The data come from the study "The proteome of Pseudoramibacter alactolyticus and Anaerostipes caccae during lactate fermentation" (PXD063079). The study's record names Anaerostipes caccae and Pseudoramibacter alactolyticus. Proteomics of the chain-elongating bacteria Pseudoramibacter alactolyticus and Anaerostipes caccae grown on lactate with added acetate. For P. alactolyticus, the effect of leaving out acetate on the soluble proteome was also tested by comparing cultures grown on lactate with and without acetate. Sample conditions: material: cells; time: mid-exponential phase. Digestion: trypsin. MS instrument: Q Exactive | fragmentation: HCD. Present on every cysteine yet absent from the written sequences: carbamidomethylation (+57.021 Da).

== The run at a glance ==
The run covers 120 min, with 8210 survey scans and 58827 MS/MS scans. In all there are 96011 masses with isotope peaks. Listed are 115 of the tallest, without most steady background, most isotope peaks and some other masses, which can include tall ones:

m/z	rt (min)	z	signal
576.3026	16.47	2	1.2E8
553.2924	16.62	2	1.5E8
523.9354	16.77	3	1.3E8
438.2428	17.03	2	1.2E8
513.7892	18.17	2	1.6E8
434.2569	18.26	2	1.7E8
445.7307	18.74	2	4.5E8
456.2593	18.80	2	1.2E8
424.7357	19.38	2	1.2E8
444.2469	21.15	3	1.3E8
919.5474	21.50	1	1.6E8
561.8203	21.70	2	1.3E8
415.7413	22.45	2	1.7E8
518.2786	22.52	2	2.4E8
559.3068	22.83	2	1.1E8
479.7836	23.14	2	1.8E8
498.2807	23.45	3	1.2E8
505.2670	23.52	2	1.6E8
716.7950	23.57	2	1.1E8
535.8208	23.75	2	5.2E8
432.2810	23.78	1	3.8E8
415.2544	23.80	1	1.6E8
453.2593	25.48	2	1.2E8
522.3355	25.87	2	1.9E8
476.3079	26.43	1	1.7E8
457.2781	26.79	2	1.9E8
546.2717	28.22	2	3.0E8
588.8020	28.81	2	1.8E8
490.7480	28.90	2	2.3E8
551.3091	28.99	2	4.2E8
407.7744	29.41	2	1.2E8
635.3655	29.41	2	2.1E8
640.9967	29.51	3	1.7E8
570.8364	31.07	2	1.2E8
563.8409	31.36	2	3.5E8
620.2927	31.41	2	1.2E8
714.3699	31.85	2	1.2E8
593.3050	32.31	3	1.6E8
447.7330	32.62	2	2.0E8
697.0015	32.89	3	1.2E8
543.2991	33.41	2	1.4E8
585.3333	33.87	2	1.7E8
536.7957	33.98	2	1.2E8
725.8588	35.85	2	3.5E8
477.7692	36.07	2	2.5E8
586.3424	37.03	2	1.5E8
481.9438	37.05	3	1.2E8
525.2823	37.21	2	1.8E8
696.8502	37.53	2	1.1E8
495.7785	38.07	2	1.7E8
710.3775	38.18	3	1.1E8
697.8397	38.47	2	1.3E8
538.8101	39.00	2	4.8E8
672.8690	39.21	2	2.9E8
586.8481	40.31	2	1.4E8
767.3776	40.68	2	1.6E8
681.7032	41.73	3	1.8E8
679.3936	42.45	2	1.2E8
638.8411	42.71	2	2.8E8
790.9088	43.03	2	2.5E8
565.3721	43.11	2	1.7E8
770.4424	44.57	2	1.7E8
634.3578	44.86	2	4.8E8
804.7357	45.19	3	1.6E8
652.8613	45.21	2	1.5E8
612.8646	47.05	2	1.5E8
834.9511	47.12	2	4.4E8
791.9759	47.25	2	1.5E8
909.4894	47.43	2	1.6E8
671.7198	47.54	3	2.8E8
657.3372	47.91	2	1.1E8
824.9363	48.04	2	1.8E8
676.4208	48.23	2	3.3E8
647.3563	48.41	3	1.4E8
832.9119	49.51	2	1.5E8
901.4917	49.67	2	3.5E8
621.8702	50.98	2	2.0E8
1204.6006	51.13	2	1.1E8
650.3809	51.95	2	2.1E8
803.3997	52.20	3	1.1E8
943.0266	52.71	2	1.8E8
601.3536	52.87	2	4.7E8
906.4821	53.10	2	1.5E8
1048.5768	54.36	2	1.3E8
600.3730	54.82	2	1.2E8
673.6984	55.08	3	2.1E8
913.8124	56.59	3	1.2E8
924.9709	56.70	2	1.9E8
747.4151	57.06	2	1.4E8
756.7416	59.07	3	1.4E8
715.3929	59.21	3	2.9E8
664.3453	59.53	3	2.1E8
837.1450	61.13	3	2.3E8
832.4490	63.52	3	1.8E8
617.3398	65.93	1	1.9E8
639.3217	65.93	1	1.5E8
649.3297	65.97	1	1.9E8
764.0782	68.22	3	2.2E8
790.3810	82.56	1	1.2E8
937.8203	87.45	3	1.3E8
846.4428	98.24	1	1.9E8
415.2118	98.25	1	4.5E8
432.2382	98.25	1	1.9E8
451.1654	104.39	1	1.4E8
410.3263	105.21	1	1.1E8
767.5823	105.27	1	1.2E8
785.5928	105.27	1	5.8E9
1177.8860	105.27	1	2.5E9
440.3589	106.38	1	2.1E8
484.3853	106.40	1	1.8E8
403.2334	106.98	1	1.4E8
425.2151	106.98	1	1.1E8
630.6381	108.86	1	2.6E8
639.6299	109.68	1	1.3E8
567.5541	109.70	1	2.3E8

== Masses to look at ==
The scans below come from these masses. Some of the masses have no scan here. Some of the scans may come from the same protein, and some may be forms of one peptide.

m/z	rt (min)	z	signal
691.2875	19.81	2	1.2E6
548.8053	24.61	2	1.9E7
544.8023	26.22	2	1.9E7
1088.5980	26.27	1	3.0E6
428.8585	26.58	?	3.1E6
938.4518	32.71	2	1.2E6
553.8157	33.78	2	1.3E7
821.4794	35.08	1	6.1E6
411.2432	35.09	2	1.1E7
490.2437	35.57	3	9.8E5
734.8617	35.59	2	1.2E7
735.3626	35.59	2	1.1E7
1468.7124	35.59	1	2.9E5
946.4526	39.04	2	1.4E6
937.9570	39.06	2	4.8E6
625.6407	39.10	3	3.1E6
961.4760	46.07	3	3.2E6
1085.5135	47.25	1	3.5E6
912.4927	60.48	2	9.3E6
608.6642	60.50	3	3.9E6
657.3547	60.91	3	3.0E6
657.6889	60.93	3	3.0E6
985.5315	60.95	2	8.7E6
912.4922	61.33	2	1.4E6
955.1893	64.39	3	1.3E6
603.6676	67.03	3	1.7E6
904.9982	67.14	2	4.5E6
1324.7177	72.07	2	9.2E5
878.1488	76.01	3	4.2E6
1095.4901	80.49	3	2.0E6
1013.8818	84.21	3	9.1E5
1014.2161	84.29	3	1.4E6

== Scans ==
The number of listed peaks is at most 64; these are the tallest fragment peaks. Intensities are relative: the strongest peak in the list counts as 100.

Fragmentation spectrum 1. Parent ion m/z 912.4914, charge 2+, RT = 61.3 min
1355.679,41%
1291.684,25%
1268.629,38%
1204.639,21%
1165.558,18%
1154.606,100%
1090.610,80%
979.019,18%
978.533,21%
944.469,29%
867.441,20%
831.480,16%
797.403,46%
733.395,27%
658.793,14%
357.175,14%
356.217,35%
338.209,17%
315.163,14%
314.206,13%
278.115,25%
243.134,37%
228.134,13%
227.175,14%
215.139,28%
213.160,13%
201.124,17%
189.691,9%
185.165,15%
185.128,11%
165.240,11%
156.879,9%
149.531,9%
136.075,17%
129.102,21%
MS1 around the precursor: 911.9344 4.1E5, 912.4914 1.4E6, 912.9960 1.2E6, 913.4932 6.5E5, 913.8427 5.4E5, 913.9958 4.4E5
Sequence: EILLSNPLFFGATM[Oxidation]VR
Est. probability: 90%
From: Phosphate acetyltransferase (pta, B0M9X1, Anaerostipes caccae)
Interpreted peaks:
201.12	int. LS
215.14	a2
227.18	int. IL
243.13	b2
314.21	int. LLS
338.21	b3-H2O
356.22	b3
797.40	y7
944.47	y8
1090.61	y10-CH4SO
1154.61	y10
1268.63	y11
1291.68	y12-CH4SO
1355.68	y12

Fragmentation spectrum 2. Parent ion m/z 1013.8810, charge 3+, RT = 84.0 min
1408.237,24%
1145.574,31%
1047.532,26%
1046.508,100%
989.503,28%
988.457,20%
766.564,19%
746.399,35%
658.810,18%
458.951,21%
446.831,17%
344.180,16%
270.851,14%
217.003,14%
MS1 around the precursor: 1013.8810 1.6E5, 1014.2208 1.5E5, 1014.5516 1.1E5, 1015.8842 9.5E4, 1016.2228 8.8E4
Sequence: TLEAADTVLREGIADIILVGNEEEILSR
Est. probability: 60%
Also possible: something else 40%
From: Phosphate acetyltransferase (pta, B0M9X1, Anaerostipes caccae), if the peptide is right
Interpreted peaks:
344.18	b3
746.40	y6
1046.51	y9
1145.57	y10

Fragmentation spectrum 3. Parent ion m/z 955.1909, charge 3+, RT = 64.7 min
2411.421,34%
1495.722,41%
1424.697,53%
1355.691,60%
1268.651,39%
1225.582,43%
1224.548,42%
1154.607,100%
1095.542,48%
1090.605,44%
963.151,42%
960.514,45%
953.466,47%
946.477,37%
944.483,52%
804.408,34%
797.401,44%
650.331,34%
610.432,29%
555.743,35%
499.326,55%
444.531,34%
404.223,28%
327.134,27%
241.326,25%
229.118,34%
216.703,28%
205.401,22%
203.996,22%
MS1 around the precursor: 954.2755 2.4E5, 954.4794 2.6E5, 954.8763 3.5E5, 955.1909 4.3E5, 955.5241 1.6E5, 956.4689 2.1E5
Sequence: SKGLLPEDAKEILLSNPLFFGATM[Oxidation]VR isolated at M+1
Est. probability: 90%
From: Phosphate acetyltransferase (pta, B0M9X1, Anaerostipes caccae)
Interpreted peaks:
499.33	b5
650.33	y6
797.40	y7
1090.61	y10-CH4SO
1154.61	y10
1268.65	y11
1355.69	y12

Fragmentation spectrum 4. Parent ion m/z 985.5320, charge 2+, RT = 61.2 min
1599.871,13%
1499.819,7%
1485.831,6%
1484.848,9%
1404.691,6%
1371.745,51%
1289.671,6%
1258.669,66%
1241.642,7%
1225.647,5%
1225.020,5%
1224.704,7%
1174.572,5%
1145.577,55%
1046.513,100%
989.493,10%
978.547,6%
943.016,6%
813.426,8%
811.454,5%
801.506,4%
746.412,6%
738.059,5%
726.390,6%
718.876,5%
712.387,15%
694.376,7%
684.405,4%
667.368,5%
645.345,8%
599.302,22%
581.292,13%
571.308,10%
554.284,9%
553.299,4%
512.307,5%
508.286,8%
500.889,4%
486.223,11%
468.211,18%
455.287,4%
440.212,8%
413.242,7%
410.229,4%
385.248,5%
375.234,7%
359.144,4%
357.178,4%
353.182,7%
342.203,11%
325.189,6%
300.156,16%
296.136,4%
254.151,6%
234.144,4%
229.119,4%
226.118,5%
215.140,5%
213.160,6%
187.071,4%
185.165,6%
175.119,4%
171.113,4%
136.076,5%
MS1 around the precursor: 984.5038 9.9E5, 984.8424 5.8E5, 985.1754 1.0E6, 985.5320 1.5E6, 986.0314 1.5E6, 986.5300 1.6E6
Sequence: EGIADIILVGNEEEILSR
Est. probability: 99%
From: Phosphate acetyltransferase (pta, B0M9X1, Anaerostipes caccae)
Interpreted peaks:
171.11	int. GI
175.12	y1
185.17	int. LV-CO
187.07	b2
213.16	int. LV
229.12	int. DI
300.16	b3
342.20	int. DII
353.18	b4-H2O
357.18	int. GIAD
375.23	y3
413.24	int. IADI
455.29	int. DIIL
468.21	b5-H2O
486.22	b5
571.31	a6
581.29	b6-H2O
599.30	b6
694.38	b7-H2O
712.39	b7
746.41	y6
989.49	y8
1046.51	y9
1145.58	y10
1241.64	y11-NH3
1258.67	y11
1371.75	y12
1484.85	y13
1599.87	y14

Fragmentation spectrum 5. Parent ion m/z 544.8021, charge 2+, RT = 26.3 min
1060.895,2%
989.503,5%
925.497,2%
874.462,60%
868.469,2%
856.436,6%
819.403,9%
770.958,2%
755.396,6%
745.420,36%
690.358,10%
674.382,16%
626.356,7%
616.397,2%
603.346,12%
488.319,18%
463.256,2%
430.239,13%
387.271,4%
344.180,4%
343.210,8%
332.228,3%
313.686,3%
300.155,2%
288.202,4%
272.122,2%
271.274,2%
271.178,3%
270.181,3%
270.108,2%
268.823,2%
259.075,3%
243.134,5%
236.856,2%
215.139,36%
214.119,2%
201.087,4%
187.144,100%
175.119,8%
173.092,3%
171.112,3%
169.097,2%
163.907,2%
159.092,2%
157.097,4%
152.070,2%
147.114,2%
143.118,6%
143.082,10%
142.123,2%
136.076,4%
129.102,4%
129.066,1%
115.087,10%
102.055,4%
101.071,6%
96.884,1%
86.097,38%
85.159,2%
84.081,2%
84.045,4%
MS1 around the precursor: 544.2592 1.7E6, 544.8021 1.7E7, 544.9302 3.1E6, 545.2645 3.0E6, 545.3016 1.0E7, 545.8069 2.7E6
Sequence: TLEAADTVLR
Est. probability: 99%
From: Phosphate acetyltransferase (pta, B0M9X1, Anaerostipes caccae)
Interpreted peaks:
84.05	immonium E-H2O
86.10	immonium L/I
102.06	immonium E
115.09	int. AA-CO
143.08	int. AA
173.09	int. EA-CO
175.12	y1
187.14	a2
201.09	int. EA
215.14	b2
243.13	int. LE
271.18	y2-NH3
272.12	int. EAA
288.20	y2
344.18	b3
387.27	y3
488.32	y4
603.35	y5
674.38	y6
745.42	y7
874.46	y8
Likely also present: VGLEM[Oxidation]LSPAR (2+, m/z 544.79): b2 157.10, b3 270.18, y3 343.21, y4 430.24, y6 690.36, y7 819.40, y9 989.50

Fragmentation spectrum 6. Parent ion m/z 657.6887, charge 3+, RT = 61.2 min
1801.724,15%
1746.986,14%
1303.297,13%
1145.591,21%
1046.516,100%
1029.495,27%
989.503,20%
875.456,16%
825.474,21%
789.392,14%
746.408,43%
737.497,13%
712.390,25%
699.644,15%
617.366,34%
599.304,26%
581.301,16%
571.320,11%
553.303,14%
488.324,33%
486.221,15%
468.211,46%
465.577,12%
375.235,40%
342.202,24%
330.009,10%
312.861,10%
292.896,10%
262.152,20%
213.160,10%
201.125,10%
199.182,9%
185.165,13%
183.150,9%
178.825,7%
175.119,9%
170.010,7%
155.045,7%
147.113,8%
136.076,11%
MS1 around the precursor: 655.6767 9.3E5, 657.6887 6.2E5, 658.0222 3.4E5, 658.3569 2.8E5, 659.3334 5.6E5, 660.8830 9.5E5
Sequence: EGIADIILVGNEEEILSR isolated at M+1
Est. probability: 99%
From: Phosphate acetyltransferase (pta, B0M9X1, Anaerostipes caccae)
Interpreted peaks:
175.12	y1
185.17	int. LV-CO
201.13	int. LS
213.16	int. LV
262.15	y2
342.20	int. DII
375.24	y3
468.21	b5-H2O
486.22	b5
488.32	y4
581.30	b6-H2O
599.30	b6
617.37	y5
712.39	b7
746.41	y6
825.47	b8
875.46	y7
989.50	y8
1029.50	y9-NH3
1046.52	y9
1145.59	y10

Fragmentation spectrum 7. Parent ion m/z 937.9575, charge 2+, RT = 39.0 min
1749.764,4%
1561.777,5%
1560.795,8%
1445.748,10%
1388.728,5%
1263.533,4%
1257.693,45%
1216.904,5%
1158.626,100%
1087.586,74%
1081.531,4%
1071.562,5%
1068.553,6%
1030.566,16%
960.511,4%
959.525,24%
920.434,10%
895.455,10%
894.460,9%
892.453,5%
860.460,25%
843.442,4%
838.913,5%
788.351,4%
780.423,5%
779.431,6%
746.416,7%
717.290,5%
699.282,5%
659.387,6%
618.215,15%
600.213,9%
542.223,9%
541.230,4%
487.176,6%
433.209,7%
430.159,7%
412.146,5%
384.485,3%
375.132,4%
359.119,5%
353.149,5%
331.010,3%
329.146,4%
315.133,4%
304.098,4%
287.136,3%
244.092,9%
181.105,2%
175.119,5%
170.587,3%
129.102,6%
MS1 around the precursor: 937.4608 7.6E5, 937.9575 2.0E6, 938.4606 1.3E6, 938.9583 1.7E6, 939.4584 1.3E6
Sequence: AGDADGMVAGAVNSSANVLR
Est. probability: 99%
From: Phosphate acetyltransferase (pta, B0M9X1, Anaerostipes caccae)
Interpreted peaks:
175.12	y1
244.09	b3
287.14	a4
304.10	int. DGM
315.13	b4
359.12	int. GDAD
375.13	int. ADGM
412.15	b5-H2O
430.16	b5
487.18	b6
600.21	b7-H2O
618.22	b7
659.39	y6
699.28	b8-H2O
717.29	b8
746.42	y7
843.44	y8-NH3
860.46	y8
959.53	y9
1030.57	y10
1087.59	y11
1158.63	y12
1257.69	y13
1388.73	y14
1445.75	y15
1560.80	y16

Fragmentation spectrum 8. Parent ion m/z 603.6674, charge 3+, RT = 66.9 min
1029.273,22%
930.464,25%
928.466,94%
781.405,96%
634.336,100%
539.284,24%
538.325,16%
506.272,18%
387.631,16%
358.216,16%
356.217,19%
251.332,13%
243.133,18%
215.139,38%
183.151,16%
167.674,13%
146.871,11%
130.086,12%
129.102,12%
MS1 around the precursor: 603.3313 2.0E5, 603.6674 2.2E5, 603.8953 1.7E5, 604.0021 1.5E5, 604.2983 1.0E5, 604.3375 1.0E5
Sequence: EILLSNPLFFGATMVR isolated at M+1
Est. probability: 90%
From: Phosphate acetyltransferase (pta, B0M9X1, Anaerostipes caccae)
Interpreted peaks:
215.14	a2
243.13	b2
356.22	b3
506.27	y4
538.33	b5-H2O
634.34	y6
781.41	y7
928.47	y8

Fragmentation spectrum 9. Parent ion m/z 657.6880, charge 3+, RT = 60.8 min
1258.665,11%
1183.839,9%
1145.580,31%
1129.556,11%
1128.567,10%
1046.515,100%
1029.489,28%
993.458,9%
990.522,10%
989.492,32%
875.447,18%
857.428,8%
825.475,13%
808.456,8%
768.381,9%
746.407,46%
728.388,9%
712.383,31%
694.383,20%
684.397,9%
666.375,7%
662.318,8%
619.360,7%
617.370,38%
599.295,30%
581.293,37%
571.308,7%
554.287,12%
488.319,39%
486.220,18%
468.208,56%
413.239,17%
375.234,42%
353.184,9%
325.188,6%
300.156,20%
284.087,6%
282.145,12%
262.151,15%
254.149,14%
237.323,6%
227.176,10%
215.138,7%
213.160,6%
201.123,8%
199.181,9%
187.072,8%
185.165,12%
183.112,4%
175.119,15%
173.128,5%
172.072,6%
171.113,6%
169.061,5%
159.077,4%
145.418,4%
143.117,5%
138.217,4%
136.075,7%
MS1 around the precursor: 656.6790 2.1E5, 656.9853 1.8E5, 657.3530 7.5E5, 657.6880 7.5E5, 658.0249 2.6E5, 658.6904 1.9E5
Sequence: EGIADIILVGNEEEILSR isolated at M+1
Est. probability: 99%
From: Phosphate acetyltransferase (pta, B0M9X1, Anaerostipes caccae)
Interpreted peaks:
143.12	int. GI-CO
159.08	a2
169.06	b2-H2O
171.11	int. GI
172.07	int. GN
173.13	int. LS-CO
175.12	y1
183.11	int. LS-H2O
185.17	int. LV-CO
187.07	b2
199.18	int. II-CO
201.12	int. LS
213.16	int. LV
227.18	int. II
262.15	y2
282.15	b3-H2O
300.16	b3
353.18	b4-H2O
375.23	y3
413.24	int. IADI
468.21	b5-H2O
486.22	b5
488.32	y4
581.29	b6-H2O
684.40	a7
694.38	b7-H2O
712.38	b7
728.39	y6-H2O
746.41	y6
825.48	b8
875.45	y7
989.49	y8
1029.49	y9-NH3
1046.52	y9
1145.58	y10
1258.67	y11

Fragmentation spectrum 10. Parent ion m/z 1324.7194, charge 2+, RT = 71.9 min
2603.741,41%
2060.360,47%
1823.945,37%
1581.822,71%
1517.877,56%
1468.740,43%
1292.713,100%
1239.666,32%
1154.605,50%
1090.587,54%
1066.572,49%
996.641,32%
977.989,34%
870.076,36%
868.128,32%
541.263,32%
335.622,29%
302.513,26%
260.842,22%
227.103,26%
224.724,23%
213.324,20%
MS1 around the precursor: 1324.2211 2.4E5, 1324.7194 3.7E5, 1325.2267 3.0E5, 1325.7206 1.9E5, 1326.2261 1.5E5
Sequence: GLLPEDAKEILLSNPLFFGATM[Oxidation]VR isolated at M+1
Est. probability: 55%
Also possible: something else 45%
From: Phosphate acetyltransferase (pta, B0M9X1, Anaerostipes caccae), if the peptide is right
Interpreted peaks:
1066.57	b10
1090.59	y10-CH4SO
1468.74	y13
1581.82	y14
1823.95	y16

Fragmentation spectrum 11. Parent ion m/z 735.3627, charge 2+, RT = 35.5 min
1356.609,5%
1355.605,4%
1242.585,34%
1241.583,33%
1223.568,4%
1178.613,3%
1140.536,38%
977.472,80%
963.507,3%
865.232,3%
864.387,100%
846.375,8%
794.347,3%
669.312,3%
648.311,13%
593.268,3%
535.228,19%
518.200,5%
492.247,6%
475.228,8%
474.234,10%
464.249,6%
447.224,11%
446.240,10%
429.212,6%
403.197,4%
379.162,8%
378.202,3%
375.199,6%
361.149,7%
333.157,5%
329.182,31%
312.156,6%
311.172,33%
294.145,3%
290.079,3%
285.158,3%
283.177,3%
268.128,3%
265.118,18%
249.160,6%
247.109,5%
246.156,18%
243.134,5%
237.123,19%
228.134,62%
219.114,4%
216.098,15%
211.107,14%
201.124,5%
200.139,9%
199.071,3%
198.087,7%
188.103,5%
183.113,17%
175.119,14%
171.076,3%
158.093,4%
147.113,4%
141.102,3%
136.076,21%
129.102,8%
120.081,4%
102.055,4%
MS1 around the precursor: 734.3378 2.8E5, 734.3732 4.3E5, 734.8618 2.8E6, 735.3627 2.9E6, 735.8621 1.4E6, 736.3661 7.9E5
Sequence: LNTYIESLCEAR isolated at M+1
Est. probability: 99%
From: Phosphate acetyltransferase (pta, B0M9X1, Anaerostipes caccae)
Interpreted peaks:
102.06	immonium E
136.08	immonium Y
158.09	y1-NH3
175.12	y1
183.11	int. SL-H2O
188.10	int. NT-CO
198.09	int. NT-H2O
200.14	a2
201.12	int. SL
211.11	b2-NH3
216.10	int. NT
228.13	b2
237.12	int. TY-CO
243.13	int. IE
246.16	y2
247.11	int. TY-H2O
265.12	int. TY
290.08	int. CE
311.17	b3-H2O
312.16	b3-NH3
329.18	b3
361.15	int. NTY-H2O
375.20	y3
378.20	int. TYI
379.16	int. NTY
464.25	a4
474.23	b4-H2O
492.25	b4
518.20	y4-NH3
535.23	y4
648.31	y5
669.31	y11-H2O^2
846.38	y7-H2O
864.39	y7
977.47	y8
1140.54	y9
1223.57	b10
1241.58	y10
1242.59	y10 isotope

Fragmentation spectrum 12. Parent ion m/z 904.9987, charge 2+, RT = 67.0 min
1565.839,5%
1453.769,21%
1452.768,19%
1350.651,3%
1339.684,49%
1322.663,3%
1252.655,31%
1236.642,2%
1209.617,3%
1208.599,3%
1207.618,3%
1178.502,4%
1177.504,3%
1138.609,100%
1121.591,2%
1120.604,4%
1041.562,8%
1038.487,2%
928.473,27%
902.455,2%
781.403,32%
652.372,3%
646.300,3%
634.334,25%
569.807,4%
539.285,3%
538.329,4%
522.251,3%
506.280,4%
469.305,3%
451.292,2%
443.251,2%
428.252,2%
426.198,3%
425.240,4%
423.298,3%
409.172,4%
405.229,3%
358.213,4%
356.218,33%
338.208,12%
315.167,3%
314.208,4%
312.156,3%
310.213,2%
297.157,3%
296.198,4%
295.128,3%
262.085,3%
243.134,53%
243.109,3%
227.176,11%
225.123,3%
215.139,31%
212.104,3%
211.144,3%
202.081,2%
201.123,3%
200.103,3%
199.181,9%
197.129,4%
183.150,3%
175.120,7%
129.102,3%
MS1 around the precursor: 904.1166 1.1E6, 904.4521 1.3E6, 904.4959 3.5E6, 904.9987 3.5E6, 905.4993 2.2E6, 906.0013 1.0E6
Sequence: EILLSNPLFFGATMVR isolated at M+1
Est. probability: 99%
From: Phosphate acetyltransferase (pta, B0M9X1, Anaerostipes caccae)
Interpreted peaks:
175.12	y1
183.15	int. PL-CO
199.18	int. IL-CO
201.12	int. LS
202.08	int. SN
211.14	int. PL
212.10	int. NP
215.14	a2
225.12	b2-H2O
227.18	int. IL
243.13	b2
296.20	int. LLS-H2O
297.16	int. LSN-H2O
314.21	int. LLS
315.17	int. LSN
338.21	b3-H2O
356.22	b3
358.21	int. PLF
405.23	y3
428.25	int. LLSN
451.29	b4-H2O
469.31	b4
506.28	y4
538.33	b5-H2O
569.81	y10^2
634.33	y6
652.37	b6-H2O
781.40	y7
928.47	y8
1041.56	y9
1120.60	y10-H2O
1121.59	y10-NH3
1138.61	y10
1252.66	y11
1322.66	y12-NH3
1339.68	y12
1452.77	y13
1453.77	y13 isotope
1565.84	y14

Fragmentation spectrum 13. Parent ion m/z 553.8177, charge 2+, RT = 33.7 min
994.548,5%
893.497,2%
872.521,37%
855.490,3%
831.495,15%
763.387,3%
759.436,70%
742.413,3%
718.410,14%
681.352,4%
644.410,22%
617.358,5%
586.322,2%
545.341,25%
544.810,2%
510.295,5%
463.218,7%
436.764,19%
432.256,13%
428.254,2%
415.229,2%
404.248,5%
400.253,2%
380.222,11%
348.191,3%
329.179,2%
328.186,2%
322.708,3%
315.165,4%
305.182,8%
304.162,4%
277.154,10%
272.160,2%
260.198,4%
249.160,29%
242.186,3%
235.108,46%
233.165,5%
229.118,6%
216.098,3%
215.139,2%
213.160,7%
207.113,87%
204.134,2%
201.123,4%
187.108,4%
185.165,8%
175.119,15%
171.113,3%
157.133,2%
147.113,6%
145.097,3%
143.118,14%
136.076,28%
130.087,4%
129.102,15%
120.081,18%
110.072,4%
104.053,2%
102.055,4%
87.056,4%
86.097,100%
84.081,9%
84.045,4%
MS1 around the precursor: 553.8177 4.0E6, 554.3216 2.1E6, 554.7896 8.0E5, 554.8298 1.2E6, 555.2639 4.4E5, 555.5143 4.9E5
Sequence: SFIDVIKER
Est. probability: 99%
From: Phosphate acetyltransferase (pta, B0M9X1, Anaerostipes caccae)
Interpreted peaks:
84.05	immonium E-H2O
84.08	immonium K-NH3
86.10	immonium L/I
102.06	immonium E
120.08	immonium F
175.12	y1
185.17	int. VI-CO
201.12	int. ID-CO
207.11	a2
213.16	int. VI
229.12	int. ID
235.11	b2
242.19	int. IK
304.16	y2
322.71	y5^2
328.19	int. IDV
348.19	b3
380.22	y6^2
415.23	y3-NH3
428.25	y7-NH3^2
432.26	y3
436.76	y7^2
463.22	b4
510.30	y8^2
544.81	precursor-H2O^2
545.34	y4
644.41	y5
742.41	y6-NH3
759.44	y6
855.49	y7-NH3
872.52	y7
Likely also present: LYLTNVVTGK (2+, m/z 554.33): y1 147.11, y2 204.13, b2 277.15, y3 305.18, y4 404.25, y6 617.36, y7 718.41, y8 831.50

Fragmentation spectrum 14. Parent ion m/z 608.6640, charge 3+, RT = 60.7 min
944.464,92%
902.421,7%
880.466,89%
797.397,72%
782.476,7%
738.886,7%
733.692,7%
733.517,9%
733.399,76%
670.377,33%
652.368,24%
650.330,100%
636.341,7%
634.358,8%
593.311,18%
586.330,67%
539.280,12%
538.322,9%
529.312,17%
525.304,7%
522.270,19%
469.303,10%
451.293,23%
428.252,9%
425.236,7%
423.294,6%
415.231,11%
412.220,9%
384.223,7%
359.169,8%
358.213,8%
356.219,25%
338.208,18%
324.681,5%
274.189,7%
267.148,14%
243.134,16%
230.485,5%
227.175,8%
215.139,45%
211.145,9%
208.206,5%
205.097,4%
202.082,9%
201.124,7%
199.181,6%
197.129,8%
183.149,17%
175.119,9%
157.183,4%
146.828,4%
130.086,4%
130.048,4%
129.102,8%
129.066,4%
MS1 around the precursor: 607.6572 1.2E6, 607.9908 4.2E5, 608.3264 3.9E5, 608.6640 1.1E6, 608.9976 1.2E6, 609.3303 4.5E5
The same neutral mass as scan 1, at another charge. Recurring here: that scan's b2, b3, y7 and y8.
Sequence: EILLSNPLFFGATM[Oxidation]VR
Est. probability: 99%
From: Phosphate acetyltransferase (pta, B0M9X1, Anaerostipes caccae)
Interpreted peaks:
129.07	int. GA
175.12	y1
183.15	int. PL-CO
199.18	int. IL-CO
201.12	int. LS
202.08	int. SN
205.10	int. FG
211.15	int. PL
215.14	a2
227.18	int. IL
243.13	b2
274.19	y2
338.21	b3-H2O
356.22	b3
358.21	int. PLF
412.22	int. LSNP
428.25	int. LLSN
451.29	b4-H2O
469.30	b4
522.27	y4
529.31	y5-CH4SO
538.32	b5-H2O
586.33	y6-CH4SO
593.31	y5
650.33	y6
652.37	b6-H2O
670.38	b6
733.40	y7-CH4SO
797.40	y7
880.47	y8-CH4SO
944.46	y8

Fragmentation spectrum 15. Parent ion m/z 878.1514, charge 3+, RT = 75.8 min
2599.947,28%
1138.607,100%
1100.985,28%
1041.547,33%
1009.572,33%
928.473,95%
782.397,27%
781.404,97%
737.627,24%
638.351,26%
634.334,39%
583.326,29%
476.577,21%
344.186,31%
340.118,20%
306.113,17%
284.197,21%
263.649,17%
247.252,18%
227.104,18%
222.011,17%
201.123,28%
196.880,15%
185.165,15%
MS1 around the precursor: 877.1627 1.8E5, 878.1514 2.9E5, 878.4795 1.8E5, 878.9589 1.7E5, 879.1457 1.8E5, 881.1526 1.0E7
Sequence: GLLPEDAKEILLSNPLFFGATMVR isolated at M+1
Est. probability: 90%
From: Phosphate acetyltransferase (pta, B0M9X1, Anaerostipes caccae)
Interpreted peaks:
201.12	int. LS
227.10	int. PE
284.20	b3
634.33	y6
781.40	y7
928.47	y8
1041.55	y9
1138.61	y10

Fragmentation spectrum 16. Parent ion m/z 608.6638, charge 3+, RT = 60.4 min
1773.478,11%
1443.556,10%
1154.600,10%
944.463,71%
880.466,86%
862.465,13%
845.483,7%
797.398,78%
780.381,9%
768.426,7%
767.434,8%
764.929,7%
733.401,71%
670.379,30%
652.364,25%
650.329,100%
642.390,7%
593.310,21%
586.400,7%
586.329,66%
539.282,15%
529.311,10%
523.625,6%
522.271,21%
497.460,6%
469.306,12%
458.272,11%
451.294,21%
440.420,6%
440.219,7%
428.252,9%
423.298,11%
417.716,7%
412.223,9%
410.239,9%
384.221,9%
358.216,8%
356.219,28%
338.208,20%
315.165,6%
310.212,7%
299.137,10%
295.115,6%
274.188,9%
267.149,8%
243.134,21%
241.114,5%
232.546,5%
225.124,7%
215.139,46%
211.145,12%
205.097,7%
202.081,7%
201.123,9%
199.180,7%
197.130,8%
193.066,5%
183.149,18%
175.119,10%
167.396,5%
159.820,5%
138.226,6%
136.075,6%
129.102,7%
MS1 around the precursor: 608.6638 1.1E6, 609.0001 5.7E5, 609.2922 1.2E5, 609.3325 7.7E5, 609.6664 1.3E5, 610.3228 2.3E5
The same precursor as scan 14 and at about the same time. The peaks in common include that scan's b6, y1, y2, y4, y5, y6, y7 and y8.
Sequence: EILLSNPLFFGATM[Oxidation]VR
Est. probability: 99%
From: Phosphate acetyltransferase (pta, B0M9X1, Anaerostipes caccae)
Interpreted peaks:
175.12	y1
183.15	int. PL-CO
201.12	int. LS
202.08	int. SN
205.10	int. FG
211.15	int. PL
215.14	a2
225.12	b2-H2O
243.13	b2
274.19	y2
299.14	int. SNP
315.17	int. LSN
338.21	b3-H2O
356.22	b3
358.22	int. PLF
428.25	int. LLSN
451.29	b4-H2O
458.27	y4-CH4SO
469.31	b4
522.27	y4
529.31	y5-CH4SO
586.33	y6-CH4SO
593.31	y5
650.33	y6
652.36	b6-H2O
670.38	b6
733.40	y7-CH4SO
767.43	b7
780.38	y7-NH3
797.40	y7
880.47	y8-CH4SO
944.46	y8
1154.60	y10

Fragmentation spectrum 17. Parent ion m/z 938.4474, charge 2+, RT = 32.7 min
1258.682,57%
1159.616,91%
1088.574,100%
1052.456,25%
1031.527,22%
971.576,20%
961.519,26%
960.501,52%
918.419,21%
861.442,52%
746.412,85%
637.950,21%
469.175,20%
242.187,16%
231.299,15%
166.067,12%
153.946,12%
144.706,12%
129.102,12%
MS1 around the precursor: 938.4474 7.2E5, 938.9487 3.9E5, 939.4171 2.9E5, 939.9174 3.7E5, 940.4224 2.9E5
Against scan 7, this peptide measures about 0.98 Da heavier. Recurring here: scan 7's y7. Shifted by that mass: that scan's y8 to 861.44, y9 to 960.50, y11 to 1088.57, y12 to 1159.62, y13 to 1258.68.
Sequence: AGDADGMVAGAVN[Deamidated]SSANVLR
Est. probability: 85%
Also possible: something else 15%
From: Phosphate acetyltransferase (pta, B0M9X1, Anaerostipes caccae)
Interpreted peaks:
469.18	b6-H2O
746.41	y7
861.44	y8
960.50	y9
1088.57	y11
1159.62	y12
1258.68	y13

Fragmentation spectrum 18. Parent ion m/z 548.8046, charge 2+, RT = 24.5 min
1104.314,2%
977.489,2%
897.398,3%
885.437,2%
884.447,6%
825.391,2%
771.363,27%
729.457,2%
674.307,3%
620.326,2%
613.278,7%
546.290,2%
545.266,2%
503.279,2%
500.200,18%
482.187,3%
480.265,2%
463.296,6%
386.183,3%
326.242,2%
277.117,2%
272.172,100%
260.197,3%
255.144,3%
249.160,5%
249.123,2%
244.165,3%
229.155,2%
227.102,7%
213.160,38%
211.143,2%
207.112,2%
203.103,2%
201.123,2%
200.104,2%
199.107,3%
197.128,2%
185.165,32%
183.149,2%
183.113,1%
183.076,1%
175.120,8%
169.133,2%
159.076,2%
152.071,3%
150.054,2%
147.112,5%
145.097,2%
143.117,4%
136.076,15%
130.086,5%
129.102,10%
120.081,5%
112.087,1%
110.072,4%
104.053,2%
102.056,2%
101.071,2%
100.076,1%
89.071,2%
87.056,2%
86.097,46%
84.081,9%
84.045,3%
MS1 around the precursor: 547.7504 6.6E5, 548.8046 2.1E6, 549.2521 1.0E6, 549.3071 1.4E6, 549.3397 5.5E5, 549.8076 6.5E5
Sequence: IVLPETGDPR
Est. probability: 99%
From: Phosphate acetyltransferase (pta, B0M9X1, Anaerostipes caccae)
Interpreted peaks:
84.05	immonium E-H2O
86.10	immonium L/I
102.06	immonium E
112.09	immonium R-NH3
159.08	int. TG
175.12	y1
183.15	int. LP-CO
185.17	a2
199.11	int. PE-CO
211.14	int. LP
213.16	b2
227.10	int. PE
255.14	y2-NH3
272.17	y2
326.24	b3
386.18	y7^2
500.20	int. PETGD
545.27	y5
674.31	y6
771.36	y7
884.45	y8

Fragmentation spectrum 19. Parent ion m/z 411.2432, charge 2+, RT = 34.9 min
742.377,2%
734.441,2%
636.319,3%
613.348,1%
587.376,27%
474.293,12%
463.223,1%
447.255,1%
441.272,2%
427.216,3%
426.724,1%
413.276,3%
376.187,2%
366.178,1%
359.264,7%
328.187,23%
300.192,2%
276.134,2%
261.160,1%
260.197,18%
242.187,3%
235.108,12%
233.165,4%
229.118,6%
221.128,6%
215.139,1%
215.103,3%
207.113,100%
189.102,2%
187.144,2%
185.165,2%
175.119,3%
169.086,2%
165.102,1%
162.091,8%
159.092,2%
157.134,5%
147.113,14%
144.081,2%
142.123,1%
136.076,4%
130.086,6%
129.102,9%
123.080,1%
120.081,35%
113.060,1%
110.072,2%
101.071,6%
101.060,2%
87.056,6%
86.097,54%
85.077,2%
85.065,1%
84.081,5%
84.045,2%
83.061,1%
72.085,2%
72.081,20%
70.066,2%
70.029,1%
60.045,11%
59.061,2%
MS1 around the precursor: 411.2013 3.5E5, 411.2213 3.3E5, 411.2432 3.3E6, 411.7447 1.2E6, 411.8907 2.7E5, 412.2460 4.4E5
Against scan 13, this peptide measures about 285.15 Da lighter. Recurring here: scan 13's b2 and b4. Moved by the same mass: scan 13's y3 to 147.11 (y1 here), y4 to 260.20 (y2 here), y5 to 359.26 (y3 here), y6 to 474.29 (y4 here), y7 to 587.38 (y5 here).
Sequence: SFIDVIK
Est. probability: 99%
From: Phosphate acetyltransferase (pta, B0M9X1, Anaerostipes caccae)
Interpreted peaks:
60.05	a1
72.08	immonium V
84.08	immonium K-NH3
86.10	immonium L/I
120.08	immonium F
129.10	y1-H2O
130.09	y1-NH3
147.11	y1
207.11	a2
215.10	int. DV
229.12	int. ID
233.17	int. FI-CO
235.11	b2
242.19	y2-H2O
260.20	y2
261.16	int. FI
328.19	int. IDV
359.26	y3
376.19	int. FID
441.27	int. IDVI
463.22	b4
474.29	y4
587.38	y5
734.44	y6

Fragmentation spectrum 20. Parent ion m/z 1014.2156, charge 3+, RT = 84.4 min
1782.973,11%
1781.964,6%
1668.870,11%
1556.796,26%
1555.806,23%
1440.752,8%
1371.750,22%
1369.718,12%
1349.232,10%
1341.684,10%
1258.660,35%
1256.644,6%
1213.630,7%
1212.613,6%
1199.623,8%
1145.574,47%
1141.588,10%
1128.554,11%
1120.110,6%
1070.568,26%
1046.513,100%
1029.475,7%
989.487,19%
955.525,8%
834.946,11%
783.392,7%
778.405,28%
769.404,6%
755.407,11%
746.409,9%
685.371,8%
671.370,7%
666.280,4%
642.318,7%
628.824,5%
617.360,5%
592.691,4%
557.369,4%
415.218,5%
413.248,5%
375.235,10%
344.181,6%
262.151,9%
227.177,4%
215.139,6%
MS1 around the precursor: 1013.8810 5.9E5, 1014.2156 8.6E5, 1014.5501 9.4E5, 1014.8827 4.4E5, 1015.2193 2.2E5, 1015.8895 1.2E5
Sequence: TLEAADTVLREGIADIILVGNEEEILSR isolated at M+1
Est. probability: 99%
From: Phosphate acetyltransferase (pta, B0M9X1, Anaerostipes caccae)
Interpreted peaks:
215.14	b2
227.18	int. II
262.15	y2
344.18	b3
375.24	y3
415.22	b4
617.36	y5
628.82	b12^2
685.37	b13^2
746.41	y6
769.40	b15-H2O^2
778.41	b15^2
783.39	b8-H2O
834.95	b16^2
989.49	y8
1029.48	y9-NH3
1046.51	y9
1070.57	b10
1120.11	y20^2
1128.55	y10-NH3
1145.57	y10
1199.62	b11
1256.64	b12
1258.66	y11
1369.72	b13
1371.75	y12
1440.75	b14
1555.81	b15
1668.87	b16
1781.96	b17
1782.97	b17 isotope

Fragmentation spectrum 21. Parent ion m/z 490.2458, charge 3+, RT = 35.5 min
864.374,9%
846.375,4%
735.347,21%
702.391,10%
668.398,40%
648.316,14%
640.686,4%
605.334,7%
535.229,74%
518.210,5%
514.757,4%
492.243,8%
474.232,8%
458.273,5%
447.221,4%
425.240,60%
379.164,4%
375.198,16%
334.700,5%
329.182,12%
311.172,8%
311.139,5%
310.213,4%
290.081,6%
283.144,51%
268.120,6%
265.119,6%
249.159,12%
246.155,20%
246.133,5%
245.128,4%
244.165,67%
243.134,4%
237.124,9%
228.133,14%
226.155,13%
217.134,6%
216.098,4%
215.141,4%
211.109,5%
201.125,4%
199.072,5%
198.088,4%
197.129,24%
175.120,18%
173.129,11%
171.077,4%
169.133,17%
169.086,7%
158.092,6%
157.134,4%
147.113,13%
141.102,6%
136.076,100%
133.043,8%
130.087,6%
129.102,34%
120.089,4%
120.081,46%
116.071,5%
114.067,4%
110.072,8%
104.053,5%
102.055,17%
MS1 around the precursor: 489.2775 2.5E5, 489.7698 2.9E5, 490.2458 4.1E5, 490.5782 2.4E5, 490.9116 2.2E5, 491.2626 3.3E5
Sequence: LNTYIESLCEAR
Est. probability: 90%
From: Phosphate acetyltransferase (pta, B0M9X1, Anaerostipes caccae)
Interpreted peaks:
102.06	immonium E
133.04	immonium C(cam)
136.08	immonium Y
158.09	y1-NH3
175.12	y1
211.11	b2-NH3
228.13	b2
246.16	y2
268.12	y4^2
311.17	b3-H2O
329.18	b3
375.20	y3
379.16	int. NTY
474.23	b4-H2O
492.24	b4
518.21	y4-NH3
535.23	y4
605.33	b5
648.32	y5
735.35	y6
846.38	y7-H2O
864.37	y7

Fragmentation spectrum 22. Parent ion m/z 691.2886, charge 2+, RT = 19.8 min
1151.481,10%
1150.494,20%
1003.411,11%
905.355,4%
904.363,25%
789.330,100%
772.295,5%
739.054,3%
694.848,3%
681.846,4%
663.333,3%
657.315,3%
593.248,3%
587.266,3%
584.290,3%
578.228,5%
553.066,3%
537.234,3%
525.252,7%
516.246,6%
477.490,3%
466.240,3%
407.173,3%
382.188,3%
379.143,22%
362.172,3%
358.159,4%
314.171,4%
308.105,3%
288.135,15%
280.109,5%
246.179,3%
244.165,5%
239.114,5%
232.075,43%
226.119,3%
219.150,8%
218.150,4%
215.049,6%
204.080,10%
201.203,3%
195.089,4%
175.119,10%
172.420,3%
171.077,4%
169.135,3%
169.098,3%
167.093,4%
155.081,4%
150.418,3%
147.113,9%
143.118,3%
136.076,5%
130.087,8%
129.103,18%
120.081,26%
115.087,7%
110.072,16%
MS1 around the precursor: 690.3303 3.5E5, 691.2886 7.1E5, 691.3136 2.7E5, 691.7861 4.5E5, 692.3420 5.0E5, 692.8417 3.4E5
Sequence: ACFVDPNNCER
Est. probability: 99%
From: Phosphate acetyltransferase (pta, B0M9X1, Anaerostipes caccae)
Interpreted peaks:
120.08	immonium F
175.12	y1
204.08	a2
232.08	b2
280.11	int. CF-CO
308.11	int. CF
362.17	int. FVD
379.14	b3
407.17	int. CFV
578.23	y4
772.30	y6-NH3
789.33	y6
904.36	y7
1150.49	y9

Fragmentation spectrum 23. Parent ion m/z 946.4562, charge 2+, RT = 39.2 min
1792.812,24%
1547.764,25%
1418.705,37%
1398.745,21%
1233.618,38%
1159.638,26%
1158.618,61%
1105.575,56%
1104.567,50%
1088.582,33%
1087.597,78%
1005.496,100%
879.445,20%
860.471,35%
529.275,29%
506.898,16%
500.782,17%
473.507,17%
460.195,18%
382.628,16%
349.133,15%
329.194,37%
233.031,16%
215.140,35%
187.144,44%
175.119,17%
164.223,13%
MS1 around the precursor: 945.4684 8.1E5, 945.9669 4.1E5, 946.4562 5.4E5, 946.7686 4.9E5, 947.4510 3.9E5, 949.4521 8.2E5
Sequence: AGDADGM[Oxidation]VAGAVNSSANVLR isolated at M+1
Est. probability: 60%
Also possible: something else 40%
From: Phosphate acetyltransferase (pta, B0M9X1, Anaerostipes caccae), if the peptide is right
Interpreted peaks:
175.12	y1
860.47	y8
1087.60	y11
1158.62	y12

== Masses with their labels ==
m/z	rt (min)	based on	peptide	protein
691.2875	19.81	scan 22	ACFVDPNNCER	pta
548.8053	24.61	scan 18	IVLPETGDPR	pta
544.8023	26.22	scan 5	TLEAADTVLR	pta
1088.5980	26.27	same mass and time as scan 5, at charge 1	TLEAADTVLR	pta
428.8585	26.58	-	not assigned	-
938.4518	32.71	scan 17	AGDADGMVAGAVN[Deamidated]SSANVLR	pta
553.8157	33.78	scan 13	SFIDVIKER	pta
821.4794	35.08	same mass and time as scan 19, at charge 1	SFIDVIK	pta
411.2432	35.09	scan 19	SFIDVIK	pta
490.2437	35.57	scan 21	LNTYIESLCEAR	pta
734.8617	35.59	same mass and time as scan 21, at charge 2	LNTYIESLCEAR	pta
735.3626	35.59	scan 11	LNTYIESLCEAR isolated at M+1	pta
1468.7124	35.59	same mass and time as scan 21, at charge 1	LNTYIESLCEAR	pta
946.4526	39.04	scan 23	AGDADGM[Oxidation]VAGAVNSSANVLR isolated at M+1 (uncertain)	pta, if the peptide is right
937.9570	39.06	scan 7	AGDADGMVAGAVNSSANVLR	pta
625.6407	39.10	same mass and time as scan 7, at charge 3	AGDADGMVAGAVNSSANVLR	pta
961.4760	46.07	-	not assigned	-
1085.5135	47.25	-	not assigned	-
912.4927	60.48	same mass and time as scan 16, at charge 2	EILLSNPLFFGATM[Oxidation]VR	pta
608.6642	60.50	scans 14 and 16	EILLSNPLFFGATM[Oxidation]VR	pta
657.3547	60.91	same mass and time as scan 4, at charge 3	EGIADIILVGNEEEILSR	pta
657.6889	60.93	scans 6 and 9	EGIADIILVGNEEEILSR isolated at M+1	pta
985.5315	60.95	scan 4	EGIADIILVGNEEEILSR	pta
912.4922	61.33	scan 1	EILLSNPLFFGATM[Oxidation]VR	pta
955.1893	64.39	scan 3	SKGLLPEDAKEILLSNPLFFGATM[Oxidation]VR isolated at M+1	pta
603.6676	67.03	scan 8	EILLSNPLFFGATMVR isolated at M+1	pta
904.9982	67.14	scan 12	EILLSNPLFFGATMVR isolated at M+1	pta
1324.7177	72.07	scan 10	GLLPEDAKEILLSNPLFFGATM[Oxidation]VR isolated at M+1 (uncertain)	pta, if the peptide is right
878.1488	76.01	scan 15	GLLPEDAKEILLSNPLFFGATMVR isolated at M+1	pta
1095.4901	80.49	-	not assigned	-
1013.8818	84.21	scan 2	TLEAADTVLREGIADIILVGNEEEILSR (uncertain)	pta, if the peptide is right
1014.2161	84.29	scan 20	TLEAADTVLREGIADIILVGNEEEILSR isolated at M+1	pta

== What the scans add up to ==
- Scans 1, 3, 4, 5, 6, 7, 8, 9, 11, 12, 13, 14, 15, 16, 17, 18, 19, 20, 21 and 22: 12 peptides of Phosphate acetyltransferase (pta, B0M9X1, Anaerostipes caccae). These scans cover residues 2-10, 18-55, 64-86 and 88-133 of its 334 residues. Scans 2, 10 and 23 may belong here too.